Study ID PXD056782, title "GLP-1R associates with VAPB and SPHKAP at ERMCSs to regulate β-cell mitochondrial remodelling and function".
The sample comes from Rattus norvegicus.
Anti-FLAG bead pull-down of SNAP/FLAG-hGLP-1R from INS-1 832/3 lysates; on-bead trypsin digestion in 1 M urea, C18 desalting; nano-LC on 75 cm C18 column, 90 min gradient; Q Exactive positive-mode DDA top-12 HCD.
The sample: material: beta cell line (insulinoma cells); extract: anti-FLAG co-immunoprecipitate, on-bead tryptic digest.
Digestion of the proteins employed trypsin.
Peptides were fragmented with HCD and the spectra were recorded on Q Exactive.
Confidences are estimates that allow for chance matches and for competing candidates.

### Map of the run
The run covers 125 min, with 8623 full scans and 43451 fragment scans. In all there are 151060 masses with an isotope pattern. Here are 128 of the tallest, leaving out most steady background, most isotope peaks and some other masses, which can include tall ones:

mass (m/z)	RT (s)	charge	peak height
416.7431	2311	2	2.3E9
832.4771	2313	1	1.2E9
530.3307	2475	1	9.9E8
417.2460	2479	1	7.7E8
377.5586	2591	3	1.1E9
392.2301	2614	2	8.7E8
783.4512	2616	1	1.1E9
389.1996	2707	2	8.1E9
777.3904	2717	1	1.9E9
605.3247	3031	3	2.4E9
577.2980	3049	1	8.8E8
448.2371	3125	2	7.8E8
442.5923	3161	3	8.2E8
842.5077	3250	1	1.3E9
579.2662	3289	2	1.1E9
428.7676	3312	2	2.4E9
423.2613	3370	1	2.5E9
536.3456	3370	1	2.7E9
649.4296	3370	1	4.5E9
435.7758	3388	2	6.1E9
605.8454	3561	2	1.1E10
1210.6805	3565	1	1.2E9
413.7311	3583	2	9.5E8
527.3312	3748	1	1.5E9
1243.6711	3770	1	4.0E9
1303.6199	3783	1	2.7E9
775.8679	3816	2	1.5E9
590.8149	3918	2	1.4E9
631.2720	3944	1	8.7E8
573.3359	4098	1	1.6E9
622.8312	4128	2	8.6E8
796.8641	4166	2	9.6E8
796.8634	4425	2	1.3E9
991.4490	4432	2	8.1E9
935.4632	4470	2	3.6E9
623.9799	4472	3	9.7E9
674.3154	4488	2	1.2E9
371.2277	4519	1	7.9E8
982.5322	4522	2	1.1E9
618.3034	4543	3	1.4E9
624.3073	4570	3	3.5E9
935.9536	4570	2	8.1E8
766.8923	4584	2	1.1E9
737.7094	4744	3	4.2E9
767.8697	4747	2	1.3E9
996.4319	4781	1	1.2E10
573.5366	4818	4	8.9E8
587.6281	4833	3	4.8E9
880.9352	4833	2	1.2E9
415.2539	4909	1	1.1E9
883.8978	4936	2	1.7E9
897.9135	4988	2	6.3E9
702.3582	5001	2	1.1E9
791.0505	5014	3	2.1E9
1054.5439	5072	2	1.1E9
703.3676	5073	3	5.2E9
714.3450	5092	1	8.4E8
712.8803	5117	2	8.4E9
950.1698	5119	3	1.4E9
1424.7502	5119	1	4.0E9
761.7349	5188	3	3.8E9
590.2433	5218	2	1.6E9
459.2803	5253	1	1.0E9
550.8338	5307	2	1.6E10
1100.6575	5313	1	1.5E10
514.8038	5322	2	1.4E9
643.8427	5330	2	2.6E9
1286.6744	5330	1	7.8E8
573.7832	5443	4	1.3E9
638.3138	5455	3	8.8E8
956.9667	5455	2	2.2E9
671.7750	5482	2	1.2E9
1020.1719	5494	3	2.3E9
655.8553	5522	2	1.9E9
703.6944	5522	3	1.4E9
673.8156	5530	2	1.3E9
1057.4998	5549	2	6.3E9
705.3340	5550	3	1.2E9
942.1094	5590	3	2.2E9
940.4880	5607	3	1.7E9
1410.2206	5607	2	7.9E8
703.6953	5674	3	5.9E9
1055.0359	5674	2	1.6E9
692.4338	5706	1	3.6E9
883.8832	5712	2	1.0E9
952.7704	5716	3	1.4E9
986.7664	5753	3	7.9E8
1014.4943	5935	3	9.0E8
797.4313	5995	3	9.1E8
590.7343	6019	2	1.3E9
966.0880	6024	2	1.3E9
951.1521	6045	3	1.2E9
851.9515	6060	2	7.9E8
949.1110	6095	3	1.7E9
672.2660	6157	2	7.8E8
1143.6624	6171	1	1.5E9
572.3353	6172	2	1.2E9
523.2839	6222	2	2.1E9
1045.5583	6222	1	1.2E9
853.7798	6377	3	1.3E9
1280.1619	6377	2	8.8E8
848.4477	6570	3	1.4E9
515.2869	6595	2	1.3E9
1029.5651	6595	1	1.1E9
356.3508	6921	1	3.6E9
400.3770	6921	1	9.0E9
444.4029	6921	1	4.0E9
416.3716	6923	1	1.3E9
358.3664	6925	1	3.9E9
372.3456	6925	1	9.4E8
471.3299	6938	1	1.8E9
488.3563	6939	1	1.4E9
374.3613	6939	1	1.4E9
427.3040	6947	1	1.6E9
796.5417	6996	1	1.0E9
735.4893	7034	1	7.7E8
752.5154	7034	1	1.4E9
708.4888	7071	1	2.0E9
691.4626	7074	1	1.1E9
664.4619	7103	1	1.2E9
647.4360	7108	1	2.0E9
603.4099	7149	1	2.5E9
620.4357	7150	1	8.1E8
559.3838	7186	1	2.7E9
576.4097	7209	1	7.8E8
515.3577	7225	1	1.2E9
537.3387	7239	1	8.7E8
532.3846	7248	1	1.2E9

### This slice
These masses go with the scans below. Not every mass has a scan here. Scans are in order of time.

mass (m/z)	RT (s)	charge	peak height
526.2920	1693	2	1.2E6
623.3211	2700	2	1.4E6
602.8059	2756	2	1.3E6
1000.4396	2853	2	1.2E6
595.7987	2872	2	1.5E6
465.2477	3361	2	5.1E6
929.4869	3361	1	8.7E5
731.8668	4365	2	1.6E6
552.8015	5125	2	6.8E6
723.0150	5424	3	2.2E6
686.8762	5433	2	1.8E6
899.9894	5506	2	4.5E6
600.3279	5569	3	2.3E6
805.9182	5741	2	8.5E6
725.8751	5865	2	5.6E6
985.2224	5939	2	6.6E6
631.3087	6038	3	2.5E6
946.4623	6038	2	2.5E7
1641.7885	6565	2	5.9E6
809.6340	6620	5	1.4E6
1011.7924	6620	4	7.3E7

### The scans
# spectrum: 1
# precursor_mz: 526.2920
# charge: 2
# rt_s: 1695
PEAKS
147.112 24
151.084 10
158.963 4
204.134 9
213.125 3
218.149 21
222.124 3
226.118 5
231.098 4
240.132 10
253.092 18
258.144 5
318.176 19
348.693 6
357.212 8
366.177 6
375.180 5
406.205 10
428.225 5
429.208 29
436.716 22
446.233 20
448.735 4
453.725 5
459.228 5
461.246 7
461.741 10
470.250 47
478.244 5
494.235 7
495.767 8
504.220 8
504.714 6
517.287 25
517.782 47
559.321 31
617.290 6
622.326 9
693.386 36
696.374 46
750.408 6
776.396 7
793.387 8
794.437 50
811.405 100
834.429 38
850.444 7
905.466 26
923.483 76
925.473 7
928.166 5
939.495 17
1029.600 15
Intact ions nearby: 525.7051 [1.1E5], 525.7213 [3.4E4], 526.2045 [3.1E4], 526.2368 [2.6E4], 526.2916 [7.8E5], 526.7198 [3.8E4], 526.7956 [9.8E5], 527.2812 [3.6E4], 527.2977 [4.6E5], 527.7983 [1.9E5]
Peptide matches: {"KETPLKDAK plus a sodium ion in place of a proton (+21.982 Da), site not determined": "very likely, 90%"}
Identified fragments:
mz,ion
147.112,y1
218.149,y2
240.132,b2-H2O
258.144,b2
453.725,y8-NH3++
517.287,parent-H2O++
693.386,y6
794.437,y7
834.429,b7
905.466,b8
923.483,y8

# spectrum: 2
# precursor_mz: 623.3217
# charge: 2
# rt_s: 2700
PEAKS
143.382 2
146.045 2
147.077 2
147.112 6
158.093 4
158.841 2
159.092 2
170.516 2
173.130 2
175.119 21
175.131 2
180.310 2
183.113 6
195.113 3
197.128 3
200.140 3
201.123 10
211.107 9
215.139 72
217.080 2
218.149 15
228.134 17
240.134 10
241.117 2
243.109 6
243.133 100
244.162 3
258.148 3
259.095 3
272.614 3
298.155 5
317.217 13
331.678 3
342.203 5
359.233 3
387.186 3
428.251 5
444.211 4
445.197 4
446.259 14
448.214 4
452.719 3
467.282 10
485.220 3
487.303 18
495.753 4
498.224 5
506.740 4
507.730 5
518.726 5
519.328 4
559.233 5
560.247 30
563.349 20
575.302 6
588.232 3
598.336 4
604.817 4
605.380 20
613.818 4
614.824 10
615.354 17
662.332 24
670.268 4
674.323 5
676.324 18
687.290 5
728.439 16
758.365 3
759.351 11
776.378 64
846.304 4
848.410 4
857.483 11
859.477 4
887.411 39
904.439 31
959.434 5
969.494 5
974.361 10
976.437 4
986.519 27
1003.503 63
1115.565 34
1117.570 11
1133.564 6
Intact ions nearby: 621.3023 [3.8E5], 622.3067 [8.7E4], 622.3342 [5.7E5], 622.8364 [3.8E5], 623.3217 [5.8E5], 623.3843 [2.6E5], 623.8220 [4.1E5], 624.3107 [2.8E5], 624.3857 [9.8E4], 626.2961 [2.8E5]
Peptide matches: {"LEVQNSEEVAK": "near certain, 99%"}
Identified fragments:
mz,ion
147.112,y1
200.140,y2-H2O
201.123,y2-NH3
215.139,a2
217.080,internal SE
218.149,y2
228.134,internal VQ
243.109,internal QN
243.133,b2
317.217,y3
342.203,b3
428.251,y4-H2O
444.211,y8-NH3++
446.259,y4
452.719,y8++
575.302,y5
662.332,y6
758.365,y7-H2O
759.351,y7-NH3
776.378,y7
887.411,y8-NH3
904.439,y8
1003.503,y9

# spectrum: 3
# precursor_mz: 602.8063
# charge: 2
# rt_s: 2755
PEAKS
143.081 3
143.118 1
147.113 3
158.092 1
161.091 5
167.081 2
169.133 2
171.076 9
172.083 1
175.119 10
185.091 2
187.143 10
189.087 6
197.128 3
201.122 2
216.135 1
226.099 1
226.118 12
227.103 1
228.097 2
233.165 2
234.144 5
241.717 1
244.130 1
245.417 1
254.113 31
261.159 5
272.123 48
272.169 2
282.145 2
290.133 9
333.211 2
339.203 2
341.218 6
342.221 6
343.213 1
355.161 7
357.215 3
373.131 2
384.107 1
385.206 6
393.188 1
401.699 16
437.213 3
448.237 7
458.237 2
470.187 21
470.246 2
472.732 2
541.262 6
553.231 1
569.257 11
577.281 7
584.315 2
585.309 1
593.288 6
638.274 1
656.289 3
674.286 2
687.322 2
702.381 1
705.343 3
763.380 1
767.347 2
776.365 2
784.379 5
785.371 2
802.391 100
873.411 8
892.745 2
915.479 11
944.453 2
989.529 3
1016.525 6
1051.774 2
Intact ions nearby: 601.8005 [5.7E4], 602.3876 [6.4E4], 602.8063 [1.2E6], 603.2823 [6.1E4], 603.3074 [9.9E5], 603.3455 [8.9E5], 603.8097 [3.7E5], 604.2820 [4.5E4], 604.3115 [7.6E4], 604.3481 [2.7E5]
Peptide matches: {"STTLPQEDVSK": "near certain, 99%"}
Identified fragments:
mz,ion
147.113,y1
161.091,a2
171.076,b2-H2O
189.087,b2
216.135,y2-H2O
226.118,internal PQ
234.144,y2
272.123,b3-H2O
290.133,b3
333.211,y3
339.203,internal LPQ
355.161,internal PQE
373.131,internal QED
385.206,b4-H2O
393.188,y7-NH3++
401.699,y7++
448.237,y4
458.237,y8++
470.187,internal PQED
569.257,internal PQEDV
577.281,y5
656.289,internal PQEDVS
687.322,y6-H2O
705.343,y6
784.379,y7-H2O
785.371,y7-NH3
802.391,y7
915.479,y8
1016.525,y9

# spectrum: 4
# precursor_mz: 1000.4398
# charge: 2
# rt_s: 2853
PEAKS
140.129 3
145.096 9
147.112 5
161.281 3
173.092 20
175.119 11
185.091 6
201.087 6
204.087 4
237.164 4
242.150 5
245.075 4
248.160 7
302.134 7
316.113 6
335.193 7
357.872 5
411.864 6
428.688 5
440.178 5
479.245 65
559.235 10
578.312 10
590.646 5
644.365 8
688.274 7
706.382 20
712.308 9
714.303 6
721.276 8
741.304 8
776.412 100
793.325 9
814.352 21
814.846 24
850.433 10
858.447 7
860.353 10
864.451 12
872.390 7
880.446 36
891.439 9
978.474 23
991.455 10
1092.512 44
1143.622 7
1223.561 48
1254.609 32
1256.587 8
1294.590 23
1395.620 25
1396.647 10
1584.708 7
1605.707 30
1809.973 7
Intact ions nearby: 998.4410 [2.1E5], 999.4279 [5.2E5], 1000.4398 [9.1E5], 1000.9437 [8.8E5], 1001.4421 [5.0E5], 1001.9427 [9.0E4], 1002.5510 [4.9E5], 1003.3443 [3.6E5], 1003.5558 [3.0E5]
Peptide matches: {"TAEDSTTAMNSDPTVGSSTK": "near certain, 99%"}
Identified fragments:
mz,ion
145.096,a2
147.112,y1
173.092,b2
201.087,internal AE
245.075,internal ED
248.160,y2
302.134,b3
316.113,internal AED
335.193,y3
479.245,y5
578.312,y6
688.274,b7-H2O
776.412,y8
891.439,y9
978.474,y10
1092.512,y11
1223.561,y12
1294.590,y13

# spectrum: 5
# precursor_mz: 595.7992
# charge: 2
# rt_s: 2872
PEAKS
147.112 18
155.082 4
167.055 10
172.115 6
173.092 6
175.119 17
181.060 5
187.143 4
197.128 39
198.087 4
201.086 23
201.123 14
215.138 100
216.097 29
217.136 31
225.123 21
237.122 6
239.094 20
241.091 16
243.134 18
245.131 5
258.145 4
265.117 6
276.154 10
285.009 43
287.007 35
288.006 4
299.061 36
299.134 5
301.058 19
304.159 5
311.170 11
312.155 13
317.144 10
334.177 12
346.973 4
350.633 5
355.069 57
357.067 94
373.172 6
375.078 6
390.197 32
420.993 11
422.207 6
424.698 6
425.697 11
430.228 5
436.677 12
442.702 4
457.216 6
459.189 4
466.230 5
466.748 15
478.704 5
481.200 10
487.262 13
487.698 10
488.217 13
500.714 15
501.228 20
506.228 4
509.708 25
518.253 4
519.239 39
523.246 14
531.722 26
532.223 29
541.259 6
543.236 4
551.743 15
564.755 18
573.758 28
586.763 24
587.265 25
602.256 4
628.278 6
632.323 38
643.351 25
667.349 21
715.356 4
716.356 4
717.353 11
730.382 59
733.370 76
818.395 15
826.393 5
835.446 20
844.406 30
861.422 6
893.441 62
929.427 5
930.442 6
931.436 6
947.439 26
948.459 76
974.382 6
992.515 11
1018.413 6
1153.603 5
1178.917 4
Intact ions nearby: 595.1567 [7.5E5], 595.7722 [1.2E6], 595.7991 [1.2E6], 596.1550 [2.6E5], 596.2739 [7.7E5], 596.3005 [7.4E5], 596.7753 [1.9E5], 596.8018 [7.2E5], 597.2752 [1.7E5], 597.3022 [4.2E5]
Peptide matches: {"ELSQTLENEK": "near certain, 99%"}
Identified fragments:
mz,ion
147.112,y1
215.138,a2
225.123,b2-H2O
243.134,b2
258.145,y2-H2O
276.154,y2
299.134,internal SQT-H2O
312.155,b3-H2O
317.144,internal SQT
373.172,y3-NH3
390.197,y3
430.228,internal LSQT
501.228,y4-H2O
519.239,y4
541.259,b5-H2O
632.323,y5
715.356,y6-H2O
733.370,y6
844.406,y7-NH3
861.422,y7
930.442,y8-H2O
931.436,y8-NH3
948.459,y8

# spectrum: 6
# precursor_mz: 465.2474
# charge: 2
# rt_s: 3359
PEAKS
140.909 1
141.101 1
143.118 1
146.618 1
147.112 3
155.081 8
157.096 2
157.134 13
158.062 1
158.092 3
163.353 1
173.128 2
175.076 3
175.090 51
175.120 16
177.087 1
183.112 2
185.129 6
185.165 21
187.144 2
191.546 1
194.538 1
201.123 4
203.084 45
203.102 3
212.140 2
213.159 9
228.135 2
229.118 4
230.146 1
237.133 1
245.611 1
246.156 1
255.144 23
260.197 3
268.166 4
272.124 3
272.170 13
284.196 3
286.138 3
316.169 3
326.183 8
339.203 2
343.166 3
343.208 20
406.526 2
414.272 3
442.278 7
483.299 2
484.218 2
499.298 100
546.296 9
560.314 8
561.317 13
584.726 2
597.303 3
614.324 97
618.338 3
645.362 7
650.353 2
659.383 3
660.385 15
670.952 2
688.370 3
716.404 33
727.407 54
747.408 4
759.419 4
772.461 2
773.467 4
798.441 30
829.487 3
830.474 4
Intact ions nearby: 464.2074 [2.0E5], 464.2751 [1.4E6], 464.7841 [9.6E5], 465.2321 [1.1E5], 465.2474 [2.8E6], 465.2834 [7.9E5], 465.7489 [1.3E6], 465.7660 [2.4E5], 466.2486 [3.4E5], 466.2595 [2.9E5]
Peptide matches: {"MAIDGVAPR": "near certain, 99%"}
Identified fragments:
mz,ion
157.096,internal GV
157.134,internal AI-CO
158.092,y1-NH3
175.090,a2
175.120,y1
185.129,internal AI
201.123,internal ID-CO
203.084,b2
228.135,internal GVA
229.118,internal ID
255.144,y2-NH3
268.166,internal VAP
272.124,internal DGV
272.170,y2
286.138,internal IDG
316.169,b3
326.183,y3-NH3
343.208,y3
442.278,y4
499.298,y5
597.303,y6-NH3
614.324,y6
727.407,y7
798.441,y8

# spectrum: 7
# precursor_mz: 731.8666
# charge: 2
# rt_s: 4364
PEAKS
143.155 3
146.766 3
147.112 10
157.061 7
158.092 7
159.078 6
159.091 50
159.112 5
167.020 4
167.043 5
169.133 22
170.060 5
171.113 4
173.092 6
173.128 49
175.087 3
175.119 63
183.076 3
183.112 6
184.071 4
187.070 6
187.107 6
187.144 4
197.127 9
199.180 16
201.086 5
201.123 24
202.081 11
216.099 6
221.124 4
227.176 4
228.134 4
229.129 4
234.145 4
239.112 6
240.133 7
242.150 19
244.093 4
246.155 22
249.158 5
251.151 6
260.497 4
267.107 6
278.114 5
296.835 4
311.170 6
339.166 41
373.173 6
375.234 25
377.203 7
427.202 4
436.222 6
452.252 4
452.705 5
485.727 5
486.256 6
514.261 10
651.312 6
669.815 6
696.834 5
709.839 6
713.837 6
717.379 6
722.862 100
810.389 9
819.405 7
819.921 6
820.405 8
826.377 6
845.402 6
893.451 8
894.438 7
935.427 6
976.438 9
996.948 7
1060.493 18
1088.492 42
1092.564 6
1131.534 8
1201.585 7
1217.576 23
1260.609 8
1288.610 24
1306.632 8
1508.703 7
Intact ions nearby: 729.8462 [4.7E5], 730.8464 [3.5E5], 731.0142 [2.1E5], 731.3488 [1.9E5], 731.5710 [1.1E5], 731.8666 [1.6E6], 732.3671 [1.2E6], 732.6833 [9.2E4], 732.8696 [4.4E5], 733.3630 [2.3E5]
Peptide matches: no reliable match

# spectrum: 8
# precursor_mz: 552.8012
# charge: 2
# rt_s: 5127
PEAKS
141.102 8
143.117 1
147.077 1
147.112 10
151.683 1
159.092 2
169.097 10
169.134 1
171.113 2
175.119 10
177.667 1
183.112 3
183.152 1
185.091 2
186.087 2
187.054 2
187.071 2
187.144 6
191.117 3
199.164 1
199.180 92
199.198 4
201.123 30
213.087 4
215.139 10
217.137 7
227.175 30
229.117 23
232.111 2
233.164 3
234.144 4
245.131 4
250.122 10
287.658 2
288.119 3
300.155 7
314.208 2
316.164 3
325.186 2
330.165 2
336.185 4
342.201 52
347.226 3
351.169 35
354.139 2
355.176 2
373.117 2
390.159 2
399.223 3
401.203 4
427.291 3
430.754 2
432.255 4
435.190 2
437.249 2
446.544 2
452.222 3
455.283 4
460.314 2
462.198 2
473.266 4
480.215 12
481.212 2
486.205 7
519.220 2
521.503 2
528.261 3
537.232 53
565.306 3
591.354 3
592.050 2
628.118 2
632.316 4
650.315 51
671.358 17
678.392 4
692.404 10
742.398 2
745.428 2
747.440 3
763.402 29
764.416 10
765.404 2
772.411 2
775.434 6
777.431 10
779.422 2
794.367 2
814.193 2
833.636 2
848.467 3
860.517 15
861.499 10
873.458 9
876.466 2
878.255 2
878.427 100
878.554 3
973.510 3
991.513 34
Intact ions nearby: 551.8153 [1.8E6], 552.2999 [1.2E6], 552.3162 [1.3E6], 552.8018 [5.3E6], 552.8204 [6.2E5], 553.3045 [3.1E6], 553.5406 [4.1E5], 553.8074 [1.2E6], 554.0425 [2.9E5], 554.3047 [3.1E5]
Peptide matches: {"ILDILGETCK": "near certain, 99%"}
Identified fragments:
mz,ion
143.117,internal LG-CO
147.112,y1
171.113,internal LG
187.071,internal GE
199.180,a2
201.123,internal LD-CO
227.175,b2
229.117,internal LD
232.111,y2-H2O
250.122,y2
288.119,internal GET
300.155,internal LGE
314.208,a3
342.201,b3
351.169,y3
399.223,internal DILG
401.203,internal LGET
427.291,a4
455.283,b4
462.198,y4-H2O
480.215,y4
519.220,y5-H2O
537.232,y5
650.315,y6
763.402,y7
878.427,y8
973.510,y9-H2O
991.513,y9

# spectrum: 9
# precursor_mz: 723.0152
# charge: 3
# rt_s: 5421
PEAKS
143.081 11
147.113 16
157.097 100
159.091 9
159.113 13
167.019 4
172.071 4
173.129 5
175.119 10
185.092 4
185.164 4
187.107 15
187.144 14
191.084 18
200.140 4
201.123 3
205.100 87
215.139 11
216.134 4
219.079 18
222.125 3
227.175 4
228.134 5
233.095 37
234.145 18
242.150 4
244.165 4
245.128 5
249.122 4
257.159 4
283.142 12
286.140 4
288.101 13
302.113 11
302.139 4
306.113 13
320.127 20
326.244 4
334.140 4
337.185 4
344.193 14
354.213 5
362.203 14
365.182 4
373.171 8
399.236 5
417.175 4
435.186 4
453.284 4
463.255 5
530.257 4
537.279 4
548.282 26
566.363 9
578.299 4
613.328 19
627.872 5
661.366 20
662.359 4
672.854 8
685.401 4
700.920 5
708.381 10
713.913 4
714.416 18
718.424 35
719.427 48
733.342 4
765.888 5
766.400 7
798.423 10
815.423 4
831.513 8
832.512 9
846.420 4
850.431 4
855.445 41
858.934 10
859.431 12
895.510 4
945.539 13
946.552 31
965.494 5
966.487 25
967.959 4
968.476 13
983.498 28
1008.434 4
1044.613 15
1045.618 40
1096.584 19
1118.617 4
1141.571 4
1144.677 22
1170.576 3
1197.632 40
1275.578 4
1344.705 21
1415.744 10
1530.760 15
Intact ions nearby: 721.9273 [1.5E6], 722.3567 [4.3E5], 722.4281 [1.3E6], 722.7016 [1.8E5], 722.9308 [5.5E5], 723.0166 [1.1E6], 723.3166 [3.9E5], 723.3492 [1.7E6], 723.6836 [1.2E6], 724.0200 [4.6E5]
Peptide matches: {"TMSMSVDAFTIQGHLWQSK": "near certain, 99%"}
Identified fragments:
mz,ion
147.113,y1
159.091,imm W
159.113,internal SV-CO
187.107,internal SV
187.144,internal TI-CO
191.084,internal MS-CO
205.100,a2
215.139,internal TI
216.134,y2-H2O
219.079,internal MS
233.095,b2
234.145,y2
242.150,internal IQ
249.122,internal FT
286.140,internal VDA
288.101,internal SMS-H2O
302.113,b3-H2O
306.113,internal SMS
320.127,b3
334.140,internal DAF
344.193,y3-H2O
362.203,y3
373.171,internal SVDA
435.186,internal DAFT
548.282,y4
661.366,y5
672.854,y11++
708.381,y12++
765.888,y13++
798.423,y6
815.423,y14++
850.431,y15-NH3++
855.445,y7
858.934,y15++
859.431,y15++ iso1
965.494,y8-H2O
966.487,y8-NH3
983.498,y8
1096.584,y9
1197.632,y10
1344.705,y11
1415.744,y12
1530.760,y13

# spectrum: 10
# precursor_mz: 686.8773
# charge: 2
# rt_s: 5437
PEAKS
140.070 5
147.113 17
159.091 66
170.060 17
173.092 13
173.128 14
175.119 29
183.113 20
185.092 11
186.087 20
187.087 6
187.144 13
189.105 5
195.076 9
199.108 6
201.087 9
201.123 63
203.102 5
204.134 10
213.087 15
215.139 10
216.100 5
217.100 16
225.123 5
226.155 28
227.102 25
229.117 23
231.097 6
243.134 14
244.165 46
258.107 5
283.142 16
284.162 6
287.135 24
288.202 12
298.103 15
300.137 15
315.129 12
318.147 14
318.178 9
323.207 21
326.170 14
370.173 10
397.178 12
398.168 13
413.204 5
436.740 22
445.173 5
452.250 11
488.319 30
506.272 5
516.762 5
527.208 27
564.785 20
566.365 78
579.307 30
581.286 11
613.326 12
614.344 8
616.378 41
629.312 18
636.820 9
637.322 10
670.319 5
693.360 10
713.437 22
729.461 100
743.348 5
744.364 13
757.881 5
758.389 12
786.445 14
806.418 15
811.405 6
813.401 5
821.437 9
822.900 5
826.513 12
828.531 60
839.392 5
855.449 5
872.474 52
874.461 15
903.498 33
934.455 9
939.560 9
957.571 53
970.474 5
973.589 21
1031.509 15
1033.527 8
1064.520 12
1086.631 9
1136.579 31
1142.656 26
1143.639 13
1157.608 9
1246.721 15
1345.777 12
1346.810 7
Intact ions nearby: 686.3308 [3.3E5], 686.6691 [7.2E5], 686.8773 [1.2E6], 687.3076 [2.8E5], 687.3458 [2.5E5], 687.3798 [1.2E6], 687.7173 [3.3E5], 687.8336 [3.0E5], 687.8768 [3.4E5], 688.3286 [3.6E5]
Peptide matches: {"ETGQEVLQSLIR": "near certain, 99%"}
Identified fragments:
mz,ion
175.119,y1
203.102,a2
213.087,b2-H2O
231.097,b2
287.135,internal TGQ
288.202,y2
315.129,internal GQE
398.168,b4-H2O
488.319,y4
527.208,b5-H2O
616.378,y5
729.461,y6
828.531,y7
939.560,y8-H2O
957.571,y8
1142.656,y10

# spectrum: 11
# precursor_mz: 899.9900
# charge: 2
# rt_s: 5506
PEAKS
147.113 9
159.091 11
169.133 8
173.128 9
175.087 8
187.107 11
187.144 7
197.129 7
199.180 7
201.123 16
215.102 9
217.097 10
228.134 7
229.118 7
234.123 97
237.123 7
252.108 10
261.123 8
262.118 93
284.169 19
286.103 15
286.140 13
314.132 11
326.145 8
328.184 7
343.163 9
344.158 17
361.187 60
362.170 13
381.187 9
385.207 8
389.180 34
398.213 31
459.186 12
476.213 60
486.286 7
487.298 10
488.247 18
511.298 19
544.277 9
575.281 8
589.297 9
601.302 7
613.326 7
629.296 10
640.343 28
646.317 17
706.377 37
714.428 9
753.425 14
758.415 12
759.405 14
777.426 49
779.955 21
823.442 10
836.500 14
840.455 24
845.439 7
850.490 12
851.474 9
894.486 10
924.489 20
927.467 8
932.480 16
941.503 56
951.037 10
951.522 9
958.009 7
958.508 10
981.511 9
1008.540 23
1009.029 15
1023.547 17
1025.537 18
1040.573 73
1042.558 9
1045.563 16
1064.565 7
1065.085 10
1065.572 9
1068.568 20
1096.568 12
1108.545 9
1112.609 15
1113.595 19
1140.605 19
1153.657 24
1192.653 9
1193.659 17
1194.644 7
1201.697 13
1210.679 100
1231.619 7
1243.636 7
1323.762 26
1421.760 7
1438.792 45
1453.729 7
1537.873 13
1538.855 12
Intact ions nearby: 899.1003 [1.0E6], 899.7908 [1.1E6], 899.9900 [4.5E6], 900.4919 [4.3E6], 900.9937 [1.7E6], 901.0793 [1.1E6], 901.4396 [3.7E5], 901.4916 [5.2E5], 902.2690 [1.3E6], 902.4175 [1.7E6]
Peptide matches: {"NFVDIGIVTSIEINHK": "near certain, 99%"}
Identified fragments:
mz,ion
147.113,y1
173.128,internal VT-CO
187.107,internal VD-CO
201.123,internal VT
215.102,internal VD
228.134,internal IN
229.118,internal DI
234.123,a2
252.108,internal NH
262.118,b2
284.169,y2
286.140,internal DIG
328.184,internal VDI
344.158,b3-NH3
361.187,b3
362.170,internal FVD
381.187,y3-NH3
385.207,internal VDIG
398.213,y3
459.186,b4-NH3
476.213,b4
511.298,y4
589.297,b5
629.296,b6-NH3
640.343,y5
646.317,b6
753.425,y6
759.405,b7
840.455,y7
941.503,y8
1023.547,y9-NH3
1040.573,y9
1153.657,y10
1193.659,y11-NH3
1210.679,y11
1323.762,y12
1421.760,y13-NH3
1438.792,y13

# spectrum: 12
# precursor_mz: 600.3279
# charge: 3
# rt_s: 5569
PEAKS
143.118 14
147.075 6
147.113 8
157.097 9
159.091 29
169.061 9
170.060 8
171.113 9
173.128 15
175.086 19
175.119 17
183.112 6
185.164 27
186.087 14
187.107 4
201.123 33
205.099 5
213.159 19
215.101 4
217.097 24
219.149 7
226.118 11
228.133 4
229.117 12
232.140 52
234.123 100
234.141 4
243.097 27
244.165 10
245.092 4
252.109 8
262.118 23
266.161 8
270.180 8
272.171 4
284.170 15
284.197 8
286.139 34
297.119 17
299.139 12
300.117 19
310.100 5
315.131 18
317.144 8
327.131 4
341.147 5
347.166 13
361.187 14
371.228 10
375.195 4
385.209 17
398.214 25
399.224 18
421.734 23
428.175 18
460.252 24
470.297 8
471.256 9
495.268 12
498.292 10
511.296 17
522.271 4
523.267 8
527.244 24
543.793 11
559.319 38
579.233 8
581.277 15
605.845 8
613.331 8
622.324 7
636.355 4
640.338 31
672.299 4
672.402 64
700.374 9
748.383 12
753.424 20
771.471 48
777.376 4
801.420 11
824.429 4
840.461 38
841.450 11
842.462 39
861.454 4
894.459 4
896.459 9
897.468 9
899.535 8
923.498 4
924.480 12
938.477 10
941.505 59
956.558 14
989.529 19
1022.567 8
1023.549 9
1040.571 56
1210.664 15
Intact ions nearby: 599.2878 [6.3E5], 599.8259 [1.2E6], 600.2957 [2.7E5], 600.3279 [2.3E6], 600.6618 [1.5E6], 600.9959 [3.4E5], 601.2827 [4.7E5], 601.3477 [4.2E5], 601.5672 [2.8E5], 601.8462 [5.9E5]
Same neutral mass as scan 11, at another charge. Recurring here: that scan's y3, y4, y5, y6, y7, y8, y9 and y11.
Peptide matches: {"NFVDIGIVTSIEINHK": "near certain, 99%"}
Identified fragments:
mz,ion
147.113,y1
234.123,a2
245.092,b2-NH3
262.118,b2
266.161,y2-H2O
270.180,internal GIV
284.170,y2
284.197,internal IGI
286.139,internal DIG
361.187,b3
371.228,internal GIVT
385.209,internal VDIG
398.214,y3
399.224,internal DIGI
471.256,y8++
511.296,y4
605.845,y11++
622.324,y5-H2O
640.338,y5
753.424,y6
840.461,y7
841.450,b8-NH3
923.498,y8-H2O
924.480,y8-NH3
941.505,y8
1022.567,y9-H2O
1023.549,y9-NH3
1040.571,y9
1210.664,y11

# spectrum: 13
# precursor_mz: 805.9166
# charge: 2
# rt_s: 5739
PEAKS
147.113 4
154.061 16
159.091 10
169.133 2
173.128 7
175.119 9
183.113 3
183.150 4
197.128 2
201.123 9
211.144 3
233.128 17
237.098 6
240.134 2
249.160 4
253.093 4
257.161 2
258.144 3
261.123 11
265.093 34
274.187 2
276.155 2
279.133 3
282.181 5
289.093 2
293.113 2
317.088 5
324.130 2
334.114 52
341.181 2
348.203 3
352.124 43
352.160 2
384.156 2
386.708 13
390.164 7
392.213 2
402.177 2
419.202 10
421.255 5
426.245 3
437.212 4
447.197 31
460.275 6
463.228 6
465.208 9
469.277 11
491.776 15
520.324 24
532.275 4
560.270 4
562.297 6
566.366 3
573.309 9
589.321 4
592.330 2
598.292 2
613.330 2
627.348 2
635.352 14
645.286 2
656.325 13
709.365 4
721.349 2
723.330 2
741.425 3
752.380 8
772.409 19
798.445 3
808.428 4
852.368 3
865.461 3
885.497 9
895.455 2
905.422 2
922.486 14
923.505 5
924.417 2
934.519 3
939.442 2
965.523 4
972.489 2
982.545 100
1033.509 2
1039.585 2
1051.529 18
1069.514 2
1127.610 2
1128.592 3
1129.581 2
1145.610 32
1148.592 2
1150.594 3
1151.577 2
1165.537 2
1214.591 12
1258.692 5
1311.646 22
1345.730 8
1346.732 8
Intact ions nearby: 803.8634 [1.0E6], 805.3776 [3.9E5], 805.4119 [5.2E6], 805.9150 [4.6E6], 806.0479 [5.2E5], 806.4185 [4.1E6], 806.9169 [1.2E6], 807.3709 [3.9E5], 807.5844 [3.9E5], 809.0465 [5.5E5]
Peptide matches: {"LSVPYEGLYEALEK": "near certain, 99%"}
Identified fragments:
mz,ion
147.113,y1
173.128,a2
183.113,b2-H2O
201.123,b2
258.144,y2-H2O
276.155,y2
282.181,b3-H2O
460.275,y4
589.321,y5
656.325,y11++
752.380,y6
865.461,y7
922.486,y8
1033.509,y9-H2O
1051.529,y9
1214.591,y10
1311.646,y11

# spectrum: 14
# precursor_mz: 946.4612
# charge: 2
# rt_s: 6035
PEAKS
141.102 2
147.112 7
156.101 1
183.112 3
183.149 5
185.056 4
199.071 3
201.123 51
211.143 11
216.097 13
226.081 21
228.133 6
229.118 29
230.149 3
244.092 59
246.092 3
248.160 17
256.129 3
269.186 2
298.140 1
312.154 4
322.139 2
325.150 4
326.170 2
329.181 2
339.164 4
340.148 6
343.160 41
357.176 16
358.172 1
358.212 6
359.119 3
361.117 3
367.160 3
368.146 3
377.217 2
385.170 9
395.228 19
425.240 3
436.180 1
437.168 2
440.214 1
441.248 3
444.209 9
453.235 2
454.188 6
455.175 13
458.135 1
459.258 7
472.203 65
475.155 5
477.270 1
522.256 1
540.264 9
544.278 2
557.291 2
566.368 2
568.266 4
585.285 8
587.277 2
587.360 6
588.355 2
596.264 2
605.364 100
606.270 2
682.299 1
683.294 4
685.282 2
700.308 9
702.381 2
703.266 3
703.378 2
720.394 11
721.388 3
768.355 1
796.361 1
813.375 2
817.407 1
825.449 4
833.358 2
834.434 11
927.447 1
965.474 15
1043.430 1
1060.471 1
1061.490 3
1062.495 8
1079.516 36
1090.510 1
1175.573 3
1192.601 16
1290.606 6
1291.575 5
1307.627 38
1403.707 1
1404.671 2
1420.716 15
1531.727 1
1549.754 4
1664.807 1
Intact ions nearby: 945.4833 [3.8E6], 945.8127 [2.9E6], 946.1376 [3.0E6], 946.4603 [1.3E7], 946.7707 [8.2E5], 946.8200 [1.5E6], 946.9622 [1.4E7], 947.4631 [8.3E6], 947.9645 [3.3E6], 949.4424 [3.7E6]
Peptide matches: {"DINEIDINMNDPLFTK": "near certain, 99%"}
Identified fragments:
mz,ion
147.112,y1
183.149,internal PL-CO
201.123,a2
211.143,internal PL
216.097,internal NE-CO
226.081,internal NE-H2O
228.133,internal IN
229.118,b2
230.149,y2-H2O
244.092,internal NE
246.092,internal NM
248.160,y2
325.150,b3-H2O
326.170,internal DPL
339.164,internal INE-H2O
343.160,b3
357.176,internal INE
358.212,internal PLF
361.117,internal MND
377.217,y3-H2O
395.228,y3
440.214,internal NDPL
444.209,a4
454.188,b4-H2O
455.175,b4-NH3
459.258,internal PLFT
472.203,b4
540.264,y9++
557.291,a5
568.266,b5-NH3
585.285,b5
605.364,y5
682.299,b6-H2O
700.308,b6
702.381,y6-H2O
720.394,y6
817.407,y7-NH3
834.434,y7
927.447,b8
965.474,y8
1062.495,y9-NH3
1079.516,y9
1175.573,y10-NH3
1192.601,y10
1290.606,y11-NH3
1307.627,y11
1420.716,y12
1549.754,y13

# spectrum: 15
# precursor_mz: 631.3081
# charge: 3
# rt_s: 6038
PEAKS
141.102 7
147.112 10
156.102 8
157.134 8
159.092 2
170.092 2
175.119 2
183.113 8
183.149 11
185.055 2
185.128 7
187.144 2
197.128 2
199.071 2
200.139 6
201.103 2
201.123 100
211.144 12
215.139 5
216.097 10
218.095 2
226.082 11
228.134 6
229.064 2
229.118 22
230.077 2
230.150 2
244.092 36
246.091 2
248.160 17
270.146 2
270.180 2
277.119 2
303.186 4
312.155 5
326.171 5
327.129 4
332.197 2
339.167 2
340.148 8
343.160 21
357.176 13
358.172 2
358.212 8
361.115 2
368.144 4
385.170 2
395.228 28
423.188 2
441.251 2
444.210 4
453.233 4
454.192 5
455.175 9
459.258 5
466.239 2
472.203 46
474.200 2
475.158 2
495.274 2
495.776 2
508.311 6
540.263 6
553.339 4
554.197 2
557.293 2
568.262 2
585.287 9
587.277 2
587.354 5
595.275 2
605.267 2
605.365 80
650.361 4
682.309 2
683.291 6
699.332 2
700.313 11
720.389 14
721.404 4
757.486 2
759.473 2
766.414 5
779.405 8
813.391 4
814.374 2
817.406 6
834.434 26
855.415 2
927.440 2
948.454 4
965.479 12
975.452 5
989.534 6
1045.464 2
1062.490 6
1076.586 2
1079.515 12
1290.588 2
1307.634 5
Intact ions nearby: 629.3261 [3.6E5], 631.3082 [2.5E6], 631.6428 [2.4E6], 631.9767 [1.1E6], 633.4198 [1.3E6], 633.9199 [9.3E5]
The same neutral mass as scan 14, in a different charge state and at about the same time. Recurring here: that scan's y3, y5, y6, y7, y8, y9, y9++ and y11.
Peptide matches: {"DINEIDINMNDPLFTK": "near certain, 99%"}
Identified fragments:
mz,ion
147.112,y1
183.149,internal PL-CO
200.139,internal IN-CO
201.123,a2
211.144,internal PL
216.097,internal NE-CO
218.095,internal NM-CO
226.082,internal NE-H2O
228.134,internal IN
229.118,b2
230.077,internal ND
230.150,y2-H2O
244.092,internal NE
246.091,internal NM
248.160,y2
303.186,y5++
326.171,internal DPL
327.129,internal NDP
339.167,internal INE-H2O
343.160,b3
357.176,internal INE
358.212,internal PLF
361.115,internal MND
395.228,y3
444.210,a4
454.192,b4-H2O
455.175,b4-NH3
459.258,internal PLFT
472.203,b4
474.200,internal DINM
475.158,internal NMND
508.311,y4
540.263,y9++
557.293,a5
568.262,b5-NH3
585.287,b5
587.354,y5-H2O
605.365,y5
682.309,b6-H2O
683.291,b6-NH3
700.313,b6
720.389,y6
813.391,b7
817.406,y7-NH3
834.434,y7
927.440,b8
948.454,y8-NH3
965.479,y8
1062.490,y9-NH3
1079.515,y9
1307.634,y11

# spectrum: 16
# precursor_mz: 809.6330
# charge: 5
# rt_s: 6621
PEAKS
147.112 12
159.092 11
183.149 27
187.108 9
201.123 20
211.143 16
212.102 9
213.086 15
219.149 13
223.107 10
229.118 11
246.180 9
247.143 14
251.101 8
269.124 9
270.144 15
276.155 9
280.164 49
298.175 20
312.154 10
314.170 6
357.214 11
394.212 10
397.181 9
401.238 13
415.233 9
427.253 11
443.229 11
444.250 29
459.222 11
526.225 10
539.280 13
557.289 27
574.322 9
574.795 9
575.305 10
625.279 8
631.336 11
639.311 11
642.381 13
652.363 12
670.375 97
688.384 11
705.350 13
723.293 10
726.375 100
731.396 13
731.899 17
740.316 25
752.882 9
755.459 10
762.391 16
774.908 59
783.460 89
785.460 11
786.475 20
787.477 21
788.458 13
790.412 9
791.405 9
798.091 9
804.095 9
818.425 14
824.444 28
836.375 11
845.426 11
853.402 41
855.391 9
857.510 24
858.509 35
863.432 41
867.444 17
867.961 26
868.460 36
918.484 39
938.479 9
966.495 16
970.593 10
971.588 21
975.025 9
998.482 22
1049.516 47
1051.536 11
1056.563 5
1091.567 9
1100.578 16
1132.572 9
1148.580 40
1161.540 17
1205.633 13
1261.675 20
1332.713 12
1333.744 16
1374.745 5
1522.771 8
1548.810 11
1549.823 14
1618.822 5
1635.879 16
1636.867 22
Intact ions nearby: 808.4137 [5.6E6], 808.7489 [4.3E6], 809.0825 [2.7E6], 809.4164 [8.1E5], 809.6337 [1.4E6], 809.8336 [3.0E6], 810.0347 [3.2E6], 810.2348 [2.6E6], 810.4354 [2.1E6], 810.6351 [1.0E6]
Peptide matches: {"DKAELILPNGQEVDIPISYLTSVSSLIVWHPANPAEK": "near certain, 99%"}
Identified fragments:
mz,ion
147.112,y1
159.092,imm W
183.149,internal LP-CO
187.108,internal SV
201.123,internal IS
211.143,internal LP
212.102,internal PN
223.107,internal SY-CO
229.118,internal EV
251.101,internal SY
269.124,internal PNG
270.144,b5-H2O++
276.155,y2
280.164,internal PIS-H2O
298.175,internal PIS
314.170,internal AEL
397.181,internal PNGQ
401.238,internal LTSV
427.253,internal AELI
444.250,y4
526.225,internal PNGQE
539.280,b5-H2O
557.289,b5
574.322,internal PISYL
574.795,y10++
631.336,y11++
642.381,a6
652.363,b6-H2O
670.375,b6
726.375,y7
731.396,y13++
731.899,y13++ iso1
752.882,b14-H2O++
755.459,a7
774.908,y14++
783.460,b7
818.425,b15++
824.444,y15++
845.426,y8-H2O
863.432,y8
867.961,y16++
868.460,y16++ iso1
918.484,y17++
975.025,y18++
1049.516,y9
1056.563,y19++
1091.567,y20-NH3++
1148.580,y10
1261.675,y11
1374.745,y12
1522.771,b14
1548.810,y14
1549.823,y14 iso1
1618.822,b15-NH3
Apparently also in the isolation window: VFFVESVCDDPDVIAANILEVK, 3+, precursor 808.08. Ions: y2 246.180, b2 247.143, b3 394.212, y7 786.475, y8 857.510, y9 970.593

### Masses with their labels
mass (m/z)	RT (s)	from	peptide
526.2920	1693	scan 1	KETPLKDAK and a sodium ion in place of a proton (+21.982 Da), position not fixed by the fragments
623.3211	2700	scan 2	LEVQNSEEVAK
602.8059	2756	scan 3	STTLPQEDVSK
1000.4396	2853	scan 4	TAEDSTTAMNSDPTVGSSTK
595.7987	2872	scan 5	ELSQTLENEK
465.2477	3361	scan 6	MAIDGVAPR
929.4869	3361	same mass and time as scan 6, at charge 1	MAIDGVAPR
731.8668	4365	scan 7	unknown
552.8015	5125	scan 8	ILDILGETCK
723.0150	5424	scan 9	TMSMSVDAFTIQGHLWQSK
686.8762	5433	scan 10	ETGQEVLQSLIR
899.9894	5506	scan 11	NFVDIGIVTSIEINHK
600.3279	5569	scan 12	NFVDIGIVTSIEINHK
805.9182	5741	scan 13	LSVPYEGLYEALEK
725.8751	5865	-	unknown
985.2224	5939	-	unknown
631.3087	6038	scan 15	DINEIDINMNDPLFTK
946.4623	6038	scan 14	DINEIDINMNDPLFTK
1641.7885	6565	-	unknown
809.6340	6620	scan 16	DKAELILPNGQEVDIPISYLTSVSSLIVWHPANPAEK
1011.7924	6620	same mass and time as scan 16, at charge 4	DKAELILPNGQEVDIPISYLTSVSSLIVWHPANPAEK